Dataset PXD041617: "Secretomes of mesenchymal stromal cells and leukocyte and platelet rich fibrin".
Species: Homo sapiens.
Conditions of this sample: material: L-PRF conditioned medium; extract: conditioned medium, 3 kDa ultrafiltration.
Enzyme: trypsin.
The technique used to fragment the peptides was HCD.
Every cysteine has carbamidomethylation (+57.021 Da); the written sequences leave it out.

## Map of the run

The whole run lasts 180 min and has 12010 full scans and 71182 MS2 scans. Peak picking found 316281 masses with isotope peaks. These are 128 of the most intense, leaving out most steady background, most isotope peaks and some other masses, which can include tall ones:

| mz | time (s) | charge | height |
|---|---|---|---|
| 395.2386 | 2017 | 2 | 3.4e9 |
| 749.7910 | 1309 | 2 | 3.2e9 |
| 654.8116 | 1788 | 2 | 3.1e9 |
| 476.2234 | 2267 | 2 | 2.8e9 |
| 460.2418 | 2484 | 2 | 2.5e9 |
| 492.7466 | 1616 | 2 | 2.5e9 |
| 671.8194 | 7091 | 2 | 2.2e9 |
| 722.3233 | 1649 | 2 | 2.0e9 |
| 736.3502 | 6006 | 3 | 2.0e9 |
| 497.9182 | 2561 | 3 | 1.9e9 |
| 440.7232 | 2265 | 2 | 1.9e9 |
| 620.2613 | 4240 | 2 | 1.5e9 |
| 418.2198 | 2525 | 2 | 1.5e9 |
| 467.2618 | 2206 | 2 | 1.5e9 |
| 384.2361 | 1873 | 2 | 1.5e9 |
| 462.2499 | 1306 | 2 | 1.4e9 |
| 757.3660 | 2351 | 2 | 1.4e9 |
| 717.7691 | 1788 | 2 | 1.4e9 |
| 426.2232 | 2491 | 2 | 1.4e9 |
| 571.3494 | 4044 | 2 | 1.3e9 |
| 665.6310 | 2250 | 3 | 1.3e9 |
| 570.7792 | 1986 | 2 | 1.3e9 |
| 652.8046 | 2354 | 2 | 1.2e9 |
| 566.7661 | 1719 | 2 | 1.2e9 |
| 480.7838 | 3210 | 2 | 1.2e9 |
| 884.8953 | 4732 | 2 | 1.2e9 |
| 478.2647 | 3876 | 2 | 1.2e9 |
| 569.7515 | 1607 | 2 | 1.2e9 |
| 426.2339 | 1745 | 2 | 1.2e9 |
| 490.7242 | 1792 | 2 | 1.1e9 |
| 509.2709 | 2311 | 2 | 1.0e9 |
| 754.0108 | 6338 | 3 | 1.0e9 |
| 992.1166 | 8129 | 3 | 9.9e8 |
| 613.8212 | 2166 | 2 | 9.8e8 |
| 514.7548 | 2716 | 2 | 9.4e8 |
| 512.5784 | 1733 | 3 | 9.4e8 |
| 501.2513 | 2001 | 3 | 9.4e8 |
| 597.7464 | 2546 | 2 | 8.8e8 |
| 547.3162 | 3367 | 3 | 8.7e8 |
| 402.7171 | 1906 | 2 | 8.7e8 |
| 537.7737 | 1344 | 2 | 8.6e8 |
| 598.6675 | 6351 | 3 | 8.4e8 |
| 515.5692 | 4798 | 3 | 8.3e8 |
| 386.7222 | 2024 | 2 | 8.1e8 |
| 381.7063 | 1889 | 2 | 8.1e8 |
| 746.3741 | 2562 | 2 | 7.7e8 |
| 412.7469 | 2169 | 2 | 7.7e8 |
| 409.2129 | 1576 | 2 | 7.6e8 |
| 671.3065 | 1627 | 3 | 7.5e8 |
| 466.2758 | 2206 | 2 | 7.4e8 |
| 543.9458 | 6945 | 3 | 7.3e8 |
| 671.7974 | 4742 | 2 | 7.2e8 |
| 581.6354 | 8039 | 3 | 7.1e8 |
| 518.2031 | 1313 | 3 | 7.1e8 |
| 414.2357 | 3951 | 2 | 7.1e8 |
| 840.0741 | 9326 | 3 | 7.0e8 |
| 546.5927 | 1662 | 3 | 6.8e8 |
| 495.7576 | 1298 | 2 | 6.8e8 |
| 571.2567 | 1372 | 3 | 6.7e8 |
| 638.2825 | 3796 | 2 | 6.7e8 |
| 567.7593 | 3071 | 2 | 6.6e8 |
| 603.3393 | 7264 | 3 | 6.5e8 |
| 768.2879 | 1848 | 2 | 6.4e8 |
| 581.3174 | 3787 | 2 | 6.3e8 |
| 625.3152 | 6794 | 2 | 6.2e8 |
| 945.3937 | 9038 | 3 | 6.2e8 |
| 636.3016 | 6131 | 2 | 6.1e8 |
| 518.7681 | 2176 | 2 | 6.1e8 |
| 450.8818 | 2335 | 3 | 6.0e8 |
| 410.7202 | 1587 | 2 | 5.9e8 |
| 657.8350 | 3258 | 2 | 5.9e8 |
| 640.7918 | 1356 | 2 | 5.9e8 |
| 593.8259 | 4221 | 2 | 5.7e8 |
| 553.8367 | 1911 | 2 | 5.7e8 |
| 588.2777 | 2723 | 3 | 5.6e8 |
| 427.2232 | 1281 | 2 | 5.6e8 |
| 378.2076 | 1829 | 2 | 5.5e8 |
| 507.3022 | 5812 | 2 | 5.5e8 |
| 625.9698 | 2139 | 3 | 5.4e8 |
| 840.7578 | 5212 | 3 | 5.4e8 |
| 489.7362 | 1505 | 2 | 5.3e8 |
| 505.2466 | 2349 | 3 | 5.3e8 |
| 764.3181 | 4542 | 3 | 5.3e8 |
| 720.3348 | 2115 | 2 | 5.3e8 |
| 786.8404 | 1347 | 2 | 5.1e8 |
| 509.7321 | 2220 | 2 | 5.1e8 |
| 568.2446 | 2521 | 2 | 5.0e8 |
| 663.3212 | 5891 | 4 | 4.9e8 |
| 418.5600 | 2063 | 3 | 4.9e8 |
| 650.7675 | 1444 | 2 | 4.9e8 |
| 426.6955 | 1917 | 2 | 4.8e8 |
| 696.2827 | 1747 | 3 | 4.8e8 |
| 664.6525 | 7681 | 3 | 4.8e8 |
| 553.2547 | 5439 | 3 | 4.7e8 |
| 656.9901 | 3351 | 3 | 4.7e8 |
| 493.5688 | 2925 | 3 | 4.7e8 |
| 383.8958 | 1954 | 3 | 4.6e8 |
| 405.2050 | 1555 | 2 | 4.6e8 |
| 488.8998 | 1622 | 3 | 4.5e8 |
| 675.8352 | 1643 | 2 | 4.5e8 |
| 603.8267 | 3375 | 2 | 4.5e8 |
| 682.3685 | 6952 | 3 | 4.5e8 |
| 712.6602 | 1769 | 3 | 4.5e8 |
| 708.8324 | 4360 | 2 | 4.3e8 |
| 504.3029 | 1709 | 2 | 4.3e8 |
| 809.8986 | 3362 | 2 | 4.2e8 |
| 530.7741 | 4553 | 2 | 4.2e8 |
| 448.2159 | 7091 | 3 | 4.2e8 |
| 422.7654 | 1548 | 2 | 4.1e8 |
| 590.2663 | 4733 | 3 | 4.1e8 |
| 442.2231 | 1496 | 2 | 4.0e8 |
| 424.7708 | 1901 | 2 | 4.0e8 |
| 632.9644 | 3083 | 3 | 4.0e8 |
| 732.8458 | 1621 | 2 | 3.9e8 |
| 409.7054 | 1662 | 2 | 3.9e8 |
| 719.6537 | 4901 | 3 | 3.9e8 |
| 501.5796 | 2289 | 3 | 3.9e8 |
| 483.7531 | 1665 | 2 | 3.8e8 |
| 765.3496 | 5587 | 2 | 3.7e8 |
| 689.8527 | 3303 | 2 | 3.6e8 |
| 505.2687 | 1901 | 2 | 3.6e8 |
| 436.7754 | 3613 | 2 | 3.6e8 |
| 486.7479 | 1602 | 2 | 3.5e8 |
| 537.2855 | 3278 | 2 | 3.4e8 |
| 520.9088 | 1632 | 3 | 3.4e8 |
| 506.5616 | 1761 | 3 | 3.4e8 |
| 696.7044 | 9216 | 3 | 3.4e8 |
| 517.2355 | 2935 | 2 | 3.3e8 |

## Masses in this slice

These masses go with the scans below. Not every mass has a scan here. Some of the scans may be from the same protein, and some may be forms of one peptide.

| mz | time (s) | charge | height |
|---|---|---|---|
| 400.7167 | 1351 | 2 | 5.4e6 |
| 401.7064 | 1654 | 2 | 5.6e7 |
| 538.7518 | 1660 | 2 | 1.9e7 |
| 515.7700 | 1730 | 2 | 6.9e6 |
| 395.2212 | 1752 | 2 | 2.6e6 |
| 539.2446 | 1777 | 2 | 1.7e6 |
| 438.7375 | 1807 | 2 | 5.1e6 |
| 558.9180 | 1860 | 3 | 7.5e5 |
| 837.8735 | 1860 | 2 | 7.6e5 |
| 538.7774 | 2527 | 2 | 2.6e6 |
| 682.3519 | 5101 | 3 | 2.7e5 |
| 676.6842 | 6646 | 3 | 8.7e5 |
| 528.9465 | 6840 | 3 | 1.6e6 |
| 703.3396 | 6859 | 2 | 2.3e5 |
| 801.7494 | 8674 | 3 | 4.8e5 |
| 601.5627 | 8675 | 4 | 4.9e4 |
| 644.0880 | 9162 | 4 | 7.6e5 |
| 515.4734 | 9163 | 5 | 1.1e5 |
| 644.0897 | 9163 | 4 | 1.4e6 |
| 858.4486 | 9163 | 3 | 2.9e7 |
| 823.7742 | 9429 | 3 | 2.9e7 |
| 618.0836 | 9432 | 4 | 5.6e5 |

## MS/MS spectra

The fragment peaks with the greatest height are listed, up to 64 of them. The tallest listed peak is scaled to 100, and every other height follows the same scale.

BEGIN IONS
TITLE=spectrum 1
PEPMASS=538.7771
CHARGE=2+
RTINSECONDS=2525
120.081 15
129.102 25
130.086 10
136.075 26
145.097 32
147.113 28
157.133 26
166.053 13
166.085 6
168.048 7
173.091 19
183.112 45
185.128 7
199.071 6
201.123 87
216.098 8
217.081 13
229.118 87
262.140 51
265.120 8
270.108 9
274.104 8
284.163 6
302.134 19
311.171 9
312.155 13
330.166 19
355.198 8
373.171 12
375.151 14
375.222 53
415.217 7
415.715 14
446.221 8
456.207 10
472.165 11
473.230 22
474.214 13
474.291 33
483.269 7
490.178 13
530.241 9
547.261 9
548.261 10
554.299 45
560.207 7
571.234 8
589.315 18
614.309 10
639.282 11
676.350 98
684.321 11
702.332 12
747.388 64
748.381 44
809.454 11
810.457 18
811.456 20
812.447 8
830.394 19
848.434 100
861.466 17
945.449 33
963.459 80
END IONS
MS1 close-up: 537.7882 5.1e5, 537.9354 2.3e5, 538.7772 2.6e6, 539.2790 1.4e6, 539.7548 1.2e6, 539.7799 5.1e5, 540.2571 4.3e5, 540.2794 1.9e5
Likeliest peptide: LDTASDVLDK (99%)
From: Talin-1 (TLN1, Q9Y490)
Annotated peaks: y1-18 129.102; y1-17 130.086; internal TA-28 145.097; y1 147.113; internal TA 173.091; internal DT-18 199.071; a2 201.123; internal DT 217.081; b2 229.118; y2 262.140; internal ASD 274.104; internal SDV 302.134; b3-18 312.155; b3 330.166; internal ASDV 373.171; internal DTAS 375.151; y3 375.222; internal SDVL 415.217; y8-18(2+) 415.715; y9-18(2+) 473.230; y4 474.291; y5 589.315; y6 676.350; b7-18 684.321; b7 702.332; y7 747.388; y8 848.434; y9-18 945.449; y9 963.459

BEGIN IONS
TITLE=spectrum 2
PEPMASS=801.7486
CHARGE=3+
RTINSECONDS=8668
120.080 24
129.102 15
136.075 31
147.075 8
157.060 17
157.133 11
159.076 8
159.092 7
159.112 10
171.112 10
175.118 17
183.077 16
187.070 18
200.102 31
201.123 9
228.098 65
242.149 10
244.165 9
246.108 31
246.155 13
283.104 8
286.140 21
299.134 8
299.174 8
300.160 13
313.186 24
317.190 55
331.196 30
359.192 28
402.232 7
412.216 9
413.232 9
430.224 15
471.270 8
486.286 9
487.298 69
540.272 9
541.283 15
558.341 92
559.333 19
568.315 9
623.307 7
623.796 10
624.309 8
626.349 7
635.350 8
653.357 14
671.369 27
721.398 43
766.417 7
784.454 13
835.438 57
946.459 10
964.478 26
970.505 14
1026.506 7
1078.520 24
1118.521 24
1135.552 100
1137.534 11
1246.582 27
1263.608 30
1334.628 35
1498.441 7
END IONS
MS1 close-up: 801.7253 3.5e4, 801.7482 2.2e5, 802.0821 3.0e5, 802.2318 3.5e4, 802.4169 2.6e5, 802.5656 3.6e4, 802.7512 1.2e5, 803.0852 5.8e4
Likeliest peptide: SSAIAQLLGEVAQGNENYAGIAAR (99%)
From: Talin-1 (TLN1, Q9Y490)
Annotated peaks: immonium Y 136.075; a2 147.075; b2-18 157.060; internal SA 159.076; internal LG 171.112; y1 175.118; internal GE 187.070; internal AQ 200.102; b3-18 228.098; internal QL 242.149; b3 246.108; y2 246.155; internal GEV 286.140; internal IAQ 313.186; y3 317.190; a4 331.196; b4 359.192; a5 402.232; b5-18 412.216; b5 430.224; y5 487.298; b6-18 540.272; y6 558.341; y12-18(2+) 623.307; y12-17(2+) 623.796; b7-18 653.357; b7 671.369; y7 721.398; b8 784.454; y8 835.438; y9-18 946.459; y9 964.478; b10 970.505; y10 1078.520; y11-17 1118.521; y11 1135.552; y12-17 1246.582; y12 1263.608; y13 1334.628

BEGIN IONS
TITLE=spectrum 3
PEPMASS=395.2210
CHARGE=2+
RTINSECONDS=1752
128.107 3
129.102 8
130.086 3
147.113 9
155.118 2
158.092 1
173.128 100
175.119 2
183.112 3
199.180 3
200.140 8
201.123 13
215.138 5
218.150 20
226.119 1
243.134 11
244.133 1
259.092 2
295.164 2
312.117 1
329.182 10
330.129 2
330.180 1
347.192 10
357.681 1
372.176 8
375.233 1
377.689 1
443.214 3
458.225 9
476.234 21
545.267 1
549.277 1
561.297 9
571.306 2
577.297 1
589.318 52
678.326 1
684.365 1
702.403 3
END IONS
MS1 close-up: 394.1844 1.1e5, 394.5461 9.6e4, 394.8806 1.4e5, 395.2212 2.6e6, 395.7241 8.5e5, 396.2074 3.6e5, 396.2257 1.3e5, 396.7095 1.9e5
Likeliest peptide: SLIEEAK (99%)
From: Talin-1 (TLN1, Q9Y490)
Annotated peaks: y1-18 129.102; y1-17 130.086; y1 147.113; a2 173.128; b2-18 183.112; y2-18 200.140; b2 201.123; internal IE-28 215.138; y2 218.150; internal IE 243.134; internal EE 259.092; y5(2+) 295.164; internal EEA-18 312.117; y3-18 329.182; internal EEA 330.129; y3 347.192; internal IEE 372.176; internal IEEA 443.214; y4-18 458.225; y4 476.234; y5-18 571.306; y5 589.318; y6 702.403

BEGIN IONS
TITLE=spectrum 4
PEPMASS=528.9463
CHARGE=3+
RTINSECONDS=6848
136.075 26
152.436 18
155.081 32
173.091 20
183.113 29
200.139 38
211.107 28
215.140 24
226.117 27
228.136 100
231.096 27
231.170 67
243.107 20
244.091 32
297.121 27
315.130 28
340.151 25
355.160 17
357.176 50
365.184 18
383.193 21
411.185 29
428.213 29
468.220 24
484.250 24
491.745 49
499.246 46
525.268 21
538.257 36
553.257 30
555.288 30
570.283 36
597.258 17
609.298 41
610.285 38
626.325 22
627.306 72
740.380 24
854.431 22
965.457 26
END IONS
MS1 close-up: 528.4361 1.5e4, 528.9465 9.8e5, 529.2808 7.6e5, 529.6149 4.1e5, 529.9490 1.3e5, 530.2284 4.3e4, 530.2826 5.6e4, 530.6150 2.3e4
Likeliest peptide: LNEAAAGLNQAATELV (99%)
From: Talin-1 (TLN1, Q9Y490)
Annotated peaks: internal AT-18 155.081; internal AT 173.091; a2 200.139; b2-17 211.107; b2 228.136; internal TE 231.096; y2 231.170; internal NQ 243.107; internal NE 244.091; internal NEA 315.130; b3-17 340.151; b3 357.176; b4-17 411.185; b4 428.213; b5 499.246; b6-17 553.257; b6 570.283; b7-18 609.298; b7-17 610.285; b7 627.306; b8 740.380; b9 854.431; b10-17 965.457

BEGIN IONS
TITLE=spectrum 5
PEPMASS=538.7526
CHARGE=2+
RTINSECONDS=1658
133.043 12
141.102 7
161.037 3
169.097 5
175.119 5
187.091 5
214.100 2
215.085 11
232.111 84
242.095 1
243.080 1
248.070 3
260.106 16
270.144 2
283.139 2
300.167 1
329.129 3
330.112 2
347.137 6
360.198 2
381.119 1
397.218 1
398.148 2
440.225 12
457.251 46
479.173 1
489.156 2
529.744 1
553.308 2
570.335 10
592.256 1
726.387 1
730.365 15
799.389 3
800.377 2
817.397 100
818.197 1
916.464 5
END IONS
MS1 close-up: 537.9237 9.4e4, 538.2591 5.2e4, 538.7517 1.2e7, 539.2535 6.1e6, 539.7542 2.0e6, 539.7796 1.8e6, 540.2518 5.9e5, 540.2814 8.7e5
Likeliest peptide: CVSCLPGQR (99%)
From: Talin-1 (TLN1, Q9Y490)
Annotated peaks: a1 133.043; y1 175.119; a2 232.111; b2-18 242.095; internal SC 248.070; b2 260.106; internal PGQ 283.139; b3-18 329.129; b3 347.137; y3 360.198; y4-17 440.225; y4 457.251; b4-18 489.156; parent-18(2+) 529.744; y5-17 553.308; y5 570.335; y6 730.365; y7-18 799.389; y7-17 800.377; y7 817.397; y8 916.464

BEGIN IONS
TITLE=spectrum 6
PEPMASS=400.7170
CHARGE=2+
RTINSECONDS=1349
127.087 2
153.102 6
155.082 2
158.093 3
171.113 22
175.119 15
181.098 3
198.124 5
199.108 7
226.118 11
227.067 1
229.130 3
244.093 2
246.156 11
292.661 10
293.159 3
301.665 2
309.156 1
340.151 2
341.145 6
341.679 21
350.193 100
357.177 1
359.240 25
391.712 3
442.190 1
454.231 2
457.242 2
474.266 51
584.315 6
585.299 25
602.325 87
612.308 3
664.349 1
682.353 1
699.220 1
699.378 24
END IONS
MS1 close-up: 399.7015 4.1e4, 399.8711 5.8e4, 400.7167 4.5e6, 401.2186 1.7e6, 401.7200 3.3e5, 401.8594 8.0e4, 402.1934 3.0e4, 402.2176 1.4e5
Likeliest peptide: TPQDLAR (99%)
From: Talin-1 (TLN1, Q9Y490)
Annotated peaks: y1-17 158.093; a2 171.113; y1 175.119; b2-18 181.098; internal PQ-28 198.124; b2 199.108; internal PQ 226.118; y2-17 229.130; internal QD 244.093; y2 246.156; y5-18(2+) 292.661; y5(2+) 301.665; b3-18 309.156; internal PQD 341.145; y6-17(2+) 341.679; y6(2+) 350.193; internal QDL 357.177; y3 359.240; parent-18(2+) 391.712; b4 442.190; internal PQDL 454.231; y4-17 457.242; y4 474.266; y5-18 584.315; y5-17 585.299; y5 602.325; y6-17 682.353; y6 699.378

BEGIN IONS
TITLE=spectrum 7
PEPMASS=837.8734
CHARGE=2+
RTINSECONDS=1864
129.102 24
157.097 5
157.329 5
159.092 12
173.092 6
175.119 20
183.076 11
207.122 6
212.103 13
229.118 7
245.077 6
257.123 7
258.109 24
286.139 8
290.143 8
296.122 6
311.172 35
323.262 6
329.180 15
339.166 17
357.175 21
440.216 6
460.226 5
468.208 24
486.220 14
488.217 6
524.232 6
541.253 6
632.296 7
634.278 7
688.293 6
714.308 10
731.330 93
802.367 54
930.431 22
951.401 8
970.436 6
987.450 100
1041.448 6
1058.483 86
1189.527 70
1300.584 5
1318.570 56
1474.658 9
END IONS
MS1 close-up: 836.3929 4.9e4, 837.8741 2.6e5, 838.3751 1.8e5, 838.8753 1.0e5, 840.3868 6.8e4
Likeliest peptide: EAGVEMAGQAPSQEDR (99%)
From: Talin-1 (TLN1, Q9Y490)
Annotated peaks: internal GV-28 129.102; internal GV 157.097; a2 173.092; y1 175.119; b2-18 183.076; internal VE 229.118; internal ED 245.077; internal AGQ 257.123; b3 258.109; internal GVE 286.139; y2 290.143; a4 329.180; b4-18 339.166; b4 357.175; b5-18 468.208; b5 486.220; y5 634.278; b7 688.293; y6-17 714.308; y6 731.330; y7 802.367; y8 930.431; y9-17 970.436; y9 987.450; b11 1041.448; y10 1058.483; y11 1189.527; y12 1318.570; y14 1474.658

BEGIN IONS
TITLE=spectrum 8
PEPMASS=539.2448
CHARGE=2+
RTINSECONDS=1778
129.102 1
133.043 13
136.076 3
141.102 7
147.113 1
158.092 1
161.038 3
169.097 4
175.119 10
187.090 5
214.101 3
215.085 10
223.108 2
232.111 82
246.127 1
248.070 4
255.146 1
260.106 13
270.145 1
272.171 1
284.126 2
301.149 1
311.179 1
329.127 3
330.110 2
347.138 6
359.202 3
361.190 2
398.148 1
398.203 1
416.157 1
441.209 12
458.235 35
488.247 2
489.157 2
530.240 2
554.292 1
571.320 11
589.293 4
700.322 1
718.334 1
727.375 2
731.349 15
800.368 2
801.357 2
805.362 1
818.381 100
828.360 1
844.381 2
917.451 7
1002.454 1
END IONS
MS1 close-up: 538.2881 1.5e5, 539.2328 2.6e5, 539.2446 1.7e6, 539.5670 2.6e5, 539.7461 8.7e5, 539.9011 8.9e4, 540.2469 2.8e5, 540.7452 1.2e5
Compared with scan 5, the neutral mass is about 0.98 Da heavier. The peaks in common include that scan's b2, b3 and y1. Moved by the same mass: scan 5's y4 to 458.235, y5 to 571.320, y6 to 731.349, y7 to 818.381, y8 to 917.451.
Likeliest peptide: CVSCLPGQ(+0.98)R (98%)
From: Talin-1 (TLN1, Q9Y490)
Annotated peaks: a1 133.043; y1-17 158.092; y1 175.119; a2 232.111; internal SC 248.070; b2 260.106; internal PGQ(+0.98) 284.126; b3-18 329.127; b3 347.138; y4-17 441.209; y4 458.235; b4-18 489.157; parent-18(2+) 530.240; y5-17 554.292; y5 571.320; y6 731.349; y7-18 800.368; y7-17 801.357; y7 818.381; y8 917.451

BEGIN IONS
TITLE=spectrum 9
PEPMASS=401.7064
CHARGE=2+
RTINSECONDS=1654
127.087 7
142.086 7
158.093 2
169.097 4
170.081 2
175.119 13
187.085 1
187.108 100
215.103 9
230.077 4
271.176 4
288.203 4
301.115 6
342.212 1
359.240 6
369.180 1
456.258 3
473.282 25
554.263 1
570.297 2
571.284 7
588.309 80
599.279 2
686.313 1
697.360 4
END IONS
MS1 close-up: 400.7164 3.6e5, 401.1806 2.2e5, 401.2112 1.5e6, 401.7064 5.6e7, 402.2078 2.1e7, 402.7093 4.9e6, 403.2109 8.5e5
Likeliest peptide: DVDNALR (99%)
From: Talin-1 (TLN1, Q9Y490)
Annotated peaks: y1-17 158.093; y1 175.119; a2 187.108; b2 215.103; internal DN 230.077; y2-17 271.176; y2 288.203; internal DNA 301.115; y3-17 342.212; y3 359.240; y4-17 456.258; y4 473.282; y5-18 570.297; y5-17 571.284; y5 588.309

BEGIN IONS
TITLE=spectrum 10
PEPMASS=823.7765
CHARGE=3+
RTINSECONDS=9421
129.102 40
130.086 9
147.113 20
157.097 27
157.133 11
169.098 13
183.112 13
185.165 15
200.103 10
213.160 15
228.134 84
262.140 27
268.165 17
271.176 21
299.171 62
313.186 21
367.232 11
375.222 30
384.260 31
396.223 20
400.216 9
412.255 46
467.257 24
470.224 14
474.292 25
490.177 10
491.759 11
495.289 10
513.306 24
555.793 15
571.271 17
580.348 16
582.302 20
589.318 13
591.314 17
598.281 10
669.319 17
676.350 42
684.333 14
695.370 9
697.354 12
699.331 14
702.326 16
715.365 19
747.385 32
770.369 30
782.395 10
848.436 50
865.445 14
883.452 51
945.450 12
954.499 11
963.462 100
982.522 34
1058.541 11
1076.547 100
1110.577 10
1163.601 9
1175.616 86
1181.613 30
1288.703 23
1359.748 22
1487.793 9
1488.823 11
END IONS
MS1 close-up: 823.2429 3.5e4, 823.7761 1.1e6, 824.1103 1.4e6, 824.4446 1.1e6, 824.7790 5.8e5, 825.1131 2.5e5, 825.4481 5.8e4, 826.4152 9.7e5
Against scan 1, the neutral mass is about 1392.77 Da heavier. The peaks in common include scan 1's y2, y3, y4, y5, y6, y7, y8 and y9.
Likeliest peptide: GVAALTSDPAVQAIVLDTASDVLDK (99%)
From: Talin-1 (TLN1, Q9Y490)
Annotated peaks: a2 129.102; y1-17 130.086; y1 147.113; b2 157.097; internal PA 169.098; internal IV-28 185.165; internal QA 200.103; internal IV 213.160; b3 228.134; y2 262.140; internal PAV 268.165; a4 271.176; b4 299.171; internal QAI 313.186; y3 375.222; a5 384.260; internal PAVQ 396.223; b5 412.255; y4 474.292; b6-18 495.289; b6 513.306; internal PAVQAI 580.348; y5 589.318; y6 676.350; b8-18 697.354; b8 715.365; y7 747.385; y8 848.436; b10-18 865.445; b10 883.452; y9-18 945.450; y9 963.462; b11 982.522; y10-18 1058.541; y10 1076.547; b12 1110.577; b13-18 1163.601; y11 1175.616; b13 1181.613; y12 1288.703; y13 1359.748; y14 1487.793

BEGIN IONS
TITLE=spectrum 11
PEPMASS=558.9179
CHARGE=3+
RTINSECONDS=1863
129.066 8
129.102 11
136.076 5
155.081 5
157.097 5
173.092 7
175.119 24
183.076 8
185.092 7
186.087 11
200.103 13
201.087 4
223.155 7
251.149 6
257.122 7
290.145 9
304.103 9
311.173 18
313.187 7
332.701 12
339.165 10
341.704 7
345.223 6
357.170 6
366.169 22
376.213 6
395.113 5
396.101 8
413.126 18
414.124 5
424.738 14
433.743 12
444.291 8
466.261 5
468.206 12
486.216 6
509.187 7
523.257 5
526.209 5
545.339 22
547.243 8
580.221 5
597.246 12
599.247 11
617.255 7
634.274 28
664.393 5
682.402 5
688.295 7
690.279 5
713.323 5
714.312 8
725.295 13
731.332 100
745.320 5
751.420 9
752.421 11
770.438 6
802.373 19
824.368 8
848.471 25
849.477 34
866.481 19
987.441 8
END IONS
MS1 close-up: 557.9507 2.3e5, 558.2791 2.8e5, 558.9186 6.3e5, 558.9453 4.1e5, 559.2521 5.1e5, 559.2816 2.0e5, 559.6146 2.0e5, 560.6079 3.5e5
The same neutral mass as scan 7, at another charge and at about the same time. Shared peaks include scan 7's b5, b7, y1, y2, y5, y6, y7 and y9.
Likeliest peptide: EAGVEMAGQAPSQEDR (99%)
From: Talin-1 (TLN1, Q9Y490)
Annotated peaks: internal AG 129.066; internal GV-28 129.102; internal GV 157.097; a2 173.092; y1 175.119; b2-18 183.076; internal PS 185.092; internal GQ 186.087; internal QA 200.103; b2 201.087; internal AGQ 257.122; y2 290.145; b4-18 339.165; b4 357.170; y6(2+) 366.169; b5-18 468.206; b5 486.216; y4 547.243; b6-18 599.247; b6 617.255; y5 634.274; b7 688.295; y6-18 713.323; y6-17 714.312; y6 731.332; b8 745.320; y7 802.373; y9 987.441

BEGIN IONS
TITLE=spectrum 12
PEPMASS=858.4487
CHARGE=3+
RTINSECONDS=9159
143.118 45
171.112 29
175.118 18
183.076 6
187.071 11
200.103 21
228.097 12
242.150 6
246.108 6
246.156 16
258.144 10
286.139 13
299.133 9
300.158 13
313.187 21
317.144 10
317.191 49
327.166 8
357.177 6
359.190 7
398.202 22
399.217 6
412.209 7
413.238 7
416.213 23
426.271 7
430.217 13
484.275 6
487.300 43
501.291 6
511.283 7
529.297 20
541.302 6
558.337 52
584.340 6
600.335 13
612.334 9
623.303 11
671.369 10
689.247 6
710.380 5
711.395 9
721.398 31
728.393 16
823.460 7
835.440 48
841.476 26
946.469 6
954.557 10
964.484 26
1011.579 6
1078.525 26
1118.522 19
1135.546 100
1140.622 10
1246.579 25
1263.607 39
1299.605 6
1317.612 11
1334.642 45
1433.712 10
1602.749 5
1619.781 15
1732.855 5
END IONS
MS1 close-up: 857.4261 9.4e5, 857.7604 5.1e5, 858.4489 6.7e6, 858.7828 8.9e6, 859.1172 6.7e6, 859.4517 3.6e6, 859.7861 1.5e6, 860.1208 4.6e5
Compared with scan 2, the neutral mass is about 170.10 Da heavier. Shared peaks include that scan's y6, y7, y8, y9, y10, y11, y12 and y13. Moved by the same mass: that scan's b3 to 416.213 (b5 here), b4 to 529.297 (b6 here), b5 to 600.335 (b7 here), b7 to 841.476 (b9 here), b8 to 954.557 (b10 here).
Likeliest peptide: AVSSAIAQLLGEVAQGNENYAGIAAR (99%)
From: Talin-1 (TLN1, Q9Y490)
Annotated peaks: a2 143.118; b2 171.112; y1 175.118; internal GE 187.071; internal AQ 200.103; internal SSA-18 228.097; internal QL 242.150; internal SSA 246.108; y2 246.156; b3 258.144; internal GEV 286.139; internal LGE 300.158; internal IAQ 313.187; y3 317.191; b4-18 327.166; internal GEVA 357.177; internal SSAI 359.190; b5-18 398.202; internal LLGE 413.238; b5 416.213; internal IAQL 426.271; y5 487.300; b6-18 511.283; b6 529.297; y6 558.337; b7 600.335; y12-18(2+) 623.303; b8-18 710.380; y7 721.398; b8 728.393; b9-18 823.460; y8 835.440; b9 841.476; y9-18 946.469; b10 954.557; y9 964.484; b11 1011.579; y10 1078.525; y11-17 1118.522; y11 1135.546; b12 1140.622; y12-17 1246.579; y12 1263.607; y13-17 1317.612; y13 1334.642; y14 1433.712; y16-17 1602.749; y16 1619.781; y17 1732.855

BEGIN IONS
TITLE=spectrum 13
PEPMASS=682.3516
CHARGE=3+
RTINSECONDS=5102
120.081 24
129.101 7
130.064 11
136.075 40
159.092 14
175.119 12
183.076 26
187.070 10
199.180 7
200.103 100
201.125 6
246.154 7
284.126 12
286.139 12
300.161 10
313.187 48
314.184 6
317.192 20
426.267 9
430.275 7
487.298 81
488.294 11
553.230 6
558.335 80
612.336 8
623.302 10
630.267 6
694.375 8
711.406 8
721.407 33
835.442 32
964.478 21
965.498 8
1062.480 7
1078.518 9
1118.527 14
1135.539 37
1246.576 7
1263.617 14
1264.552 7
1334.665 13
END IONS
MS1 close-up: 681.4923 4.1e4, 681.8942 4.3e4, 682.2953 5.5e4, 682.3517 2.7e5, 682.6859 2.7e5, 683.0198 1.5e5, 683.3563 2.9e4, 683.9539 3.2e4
Compared with scan 2, the neutral mass is about 358.19 Da lighter. Recurring here: scan 2's y5, y6, y7, y8, y9, y10, y11 and y12. Moved by the same mass: scan 2's b7 to 313.187 (b3 here), b8 to 426.267 (b4 here).
Likeliest peptide: AQLLGEVAQGNENYAGIAAR (99%)
From: Talin-1 (TLN1, Q9Y490)
Annotated peaks: immonium Y 136.075; y1 175.119; b2-17 183.076; internal GE 187.070; b2 200.103; y2 246.154; internal GEV 286.139; y3-17 300.161; b3 313.187; y3 317.192; b4 426.267; y4 430.275; y5 487.298; y6 558.335; b6 612.336; y12-18(2+) 623.302; b7-17 694.375; b7 711.406; y7 721.407; y8 835.442; y9 964.478; y10 1078.518; y11-17 1118.527; y11 1135.539; y12-17 1246.576; y12 1263.617; y13 1334.665

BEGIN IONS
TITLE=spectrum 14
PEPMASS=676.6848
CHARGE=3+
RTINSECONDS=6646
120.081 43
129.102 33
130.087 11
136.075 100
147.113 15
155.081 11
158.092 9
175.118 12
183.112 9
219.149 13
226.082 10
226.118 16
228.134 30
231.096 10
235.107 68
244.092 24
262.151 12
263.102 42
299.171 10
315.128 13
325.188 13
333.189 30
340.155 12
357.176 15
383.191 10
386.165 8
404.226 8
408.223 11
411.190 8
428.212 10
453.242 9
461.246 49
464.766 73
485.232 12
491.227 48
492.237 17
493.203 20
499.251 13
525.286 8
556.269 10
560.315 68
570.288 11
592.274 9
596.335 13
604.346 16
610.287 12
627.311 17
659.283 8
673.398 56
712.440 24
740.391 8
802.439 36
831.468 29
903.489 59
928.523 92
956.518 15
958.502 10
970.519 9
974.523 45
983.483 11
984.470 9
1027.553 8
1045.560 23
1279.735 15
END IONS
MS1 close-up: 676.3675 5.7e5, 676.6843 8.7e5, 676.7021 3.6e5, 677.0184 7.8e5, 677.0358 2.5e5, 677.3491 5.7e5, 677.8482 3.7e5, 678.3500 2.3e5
Against scan 4, this peptide measures about 443.22 Da heavier. The peaks in common include that scan's b2, b3, b4, b5, b6, b7 and b8.
Likeliest peptide: LNEAAAGLN(+0.98)QAATELVQASR (60%); alternatively LNEAAAGLNQ(+0.98)AATELVQASR (35%)
Localization is not certain.
From: Talin-1 (TLN1, Q9Y490)
Annotated peaks for the leading candidate: y1-17 158.092; y1 175.118; b2 228.134; y2 262.151; internal VQA 299.171; internal NEA 315.128; y3 333.189; b3-17 340.155; b3 357.176; internal NEAA 386.165; b4-17 411.190; b4 428.212; y4 461.246; b5 499.251; y5 560.315; b6 570.288; b7-17 610.287; b7 627.311; y6 673.398; b8 740.391; y7 802.439; y8 903.489; y9-18 956.518; y9 974.523; b10 983.483; y10-18 1027.553; y10 1045.560

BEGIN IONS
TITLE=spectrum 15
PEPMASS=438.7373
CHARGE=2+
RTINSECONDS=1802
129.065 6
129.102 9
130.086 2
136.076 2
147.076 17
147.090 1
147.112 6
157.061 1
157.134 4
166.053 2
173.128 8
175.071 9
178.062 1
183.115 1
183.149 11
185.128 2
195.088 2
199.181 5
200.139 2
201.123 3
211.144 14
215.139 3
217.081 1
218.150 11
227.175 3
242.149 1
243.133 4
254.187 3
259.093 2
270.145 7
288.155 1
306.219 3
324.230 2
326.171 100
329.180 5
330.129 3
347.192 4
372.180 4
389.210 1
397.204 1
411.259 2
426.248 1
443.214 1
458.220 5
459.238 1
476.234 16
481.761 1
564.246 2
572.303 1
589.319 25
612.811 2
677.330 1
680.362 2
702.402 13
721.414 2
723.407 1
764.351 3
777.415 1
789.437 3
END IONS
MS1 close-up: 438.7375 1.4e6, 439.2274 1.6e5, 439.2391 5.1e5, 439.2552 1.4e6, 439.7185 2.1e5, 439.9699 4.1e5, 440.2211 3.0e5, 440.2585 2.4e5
Against scan 3, this peptide measures about 87.03 Da heavier. The peaks in common include scan 3's y1, y2, y3, y4, y5 and y6. Shifted by that mass: that scan's b2 to 288.155 (b3 here).
Likeliest peptide: SSLIEEAK (99%)
From: Talin-1 (TLN1, Q9Y490)
Annotated peaks: y1-18 129.102; y1-17 130.086; a2 147.076; y1 147.112; b2-18 157.061; b2 175.071; y2-18 200.139; y2-17 201.123; y2 218.150; b3-18 270.145; b3 288.155; y3-18 329.180; internal EEA 330.129; y3 347.192; internal IEEA 443.214; y4-18 458.220; y4 476.234; y5 589.319; y6 702.402; y7 789.437

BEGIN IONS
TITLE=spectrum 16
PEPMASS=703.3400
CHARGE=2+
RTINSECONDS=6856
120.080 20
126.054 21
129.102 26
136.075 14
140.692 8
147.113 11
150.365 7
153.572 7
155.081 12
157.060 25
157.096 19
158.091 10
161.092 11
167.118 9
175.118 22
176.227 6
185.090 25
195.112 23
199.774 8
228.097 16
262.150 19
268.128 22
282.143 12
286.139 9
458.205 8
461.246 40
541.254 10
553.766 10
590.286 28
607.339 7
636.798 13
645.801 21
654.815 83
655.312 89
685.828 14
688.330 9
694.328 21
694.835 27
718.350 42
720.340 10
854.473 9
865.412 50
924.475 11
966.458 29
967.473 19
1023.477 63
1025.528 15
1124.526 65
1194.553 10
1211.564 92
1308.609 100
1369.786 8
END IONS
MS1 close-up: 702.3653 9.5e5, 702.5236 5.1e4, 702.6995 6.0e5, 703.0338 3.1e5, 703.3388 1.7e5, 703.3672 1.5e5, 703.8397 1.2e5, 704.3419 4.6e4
Likeliest peptide: PPSTGTFQEAQSR (99%)
From: Talin-1 (TLN1, Q9Y490)
Annotated peaks: immonium F 120.080; internal PS-28 157.096; y1-17 158.091; a2 167.118; y1 175.118; internal PS 185.090; b2 195.112; y2 262.150; internal PST-18 268.128; b3 282.143; internal PST 286.139; y4 461.246; b6 541.254; y10-18(2+) 553.766; y5 590.286; y12-18(2+) 645.801; y12(2+) 654.815; y12(2+) iso1 655.312; b7 688.330; parent-18(2+) 694.328; parent-17(2+) 694.835; y6 718.350; y7 865.412; y8 966.458; y9 1023.477; y10 1124.526; y11-17 1194.553; y11 1211.564; y12 1308.609

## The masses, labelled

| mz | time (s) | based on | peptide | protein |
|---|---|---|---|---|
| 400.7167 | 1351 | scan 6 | TPQDLAR | TLN1 |
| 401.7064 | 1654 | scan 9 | DVDNALR | TLN1 |
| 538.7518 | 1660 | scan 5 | CVSCLPGQR | TLN1 |
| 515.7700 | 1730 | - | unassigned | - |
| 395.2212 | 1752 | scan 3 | SLIEEAK | TLN1 |
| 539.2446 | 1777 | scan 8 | CVSCLPGQ(+0.98)R | TLN1 |
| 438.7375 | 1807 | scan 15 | SSLIEEAK | TLN1 |
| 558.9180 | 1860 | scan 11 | EAGVEMAGQAPSQEDR | TLN1 |
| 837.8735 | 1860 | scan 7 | EAGVEMAGQAPSQEDR | TLN1 |
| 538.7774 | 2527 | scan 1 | LDTASDVLDK | TLN1 |
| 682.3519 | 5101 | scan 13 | AQLLGEVAQGNENYAGIAAR | TLN1 |
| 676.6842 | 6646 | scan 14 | LNEAAAGLN(+0.98)QAATELVQASR (site uncertain) | TLN1 |
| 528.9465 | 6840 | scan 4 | LNEAAAGLNQAATELV | TLN1 |
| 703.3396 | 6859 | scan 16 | PPSTGTFQEAQSR | TLN1 |
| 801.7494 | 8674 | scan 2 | SSAIAQLLGEVAQGNENYAGIAAR | TLN1 |
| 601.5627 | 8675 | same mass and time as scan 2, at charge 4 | SSAIAQLLGEVAQGNENYAGIAAR | TLN1 |
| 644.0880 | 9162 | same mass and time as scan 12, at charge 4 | AVSSAIAQLLGEVAQGNENYAGIAAR | TLN1 |
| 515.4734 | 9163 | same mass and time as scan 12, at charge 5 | AVSSAIAQLLGEVAQGNENYAGIAAR | TLN1 |
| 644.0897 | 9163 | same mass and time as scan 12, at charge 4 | AVSSAIAQLLGEVAQGNENYAGIAAR | TLN1 |
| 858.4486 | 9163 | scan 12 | AVSSAIAQLLGEVAQGNENYAGIAAR | TLN1 |
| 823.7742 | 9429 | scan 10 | GVAALTSDPAVQAIVLDTASDVLDK | TLN1 |
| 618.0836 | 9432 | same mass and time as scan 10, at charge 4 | GVAALTSDPAVQAIVLDTASDVLDK | TLN1 |

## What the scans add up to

- Scans 1, 2, 3, 4, 5, 6, 7, 8, 9, 10, 11, 12, 13, 14, 15 and 16: 14 peptides of Talin-1 (TLN1, Q9Y490). These scans cover residues 1097-1122, 1137-1161, 1163-1170, 1199-1214, 1229-1261, 1263-1269 and 1283-1298 of its 2541 residues.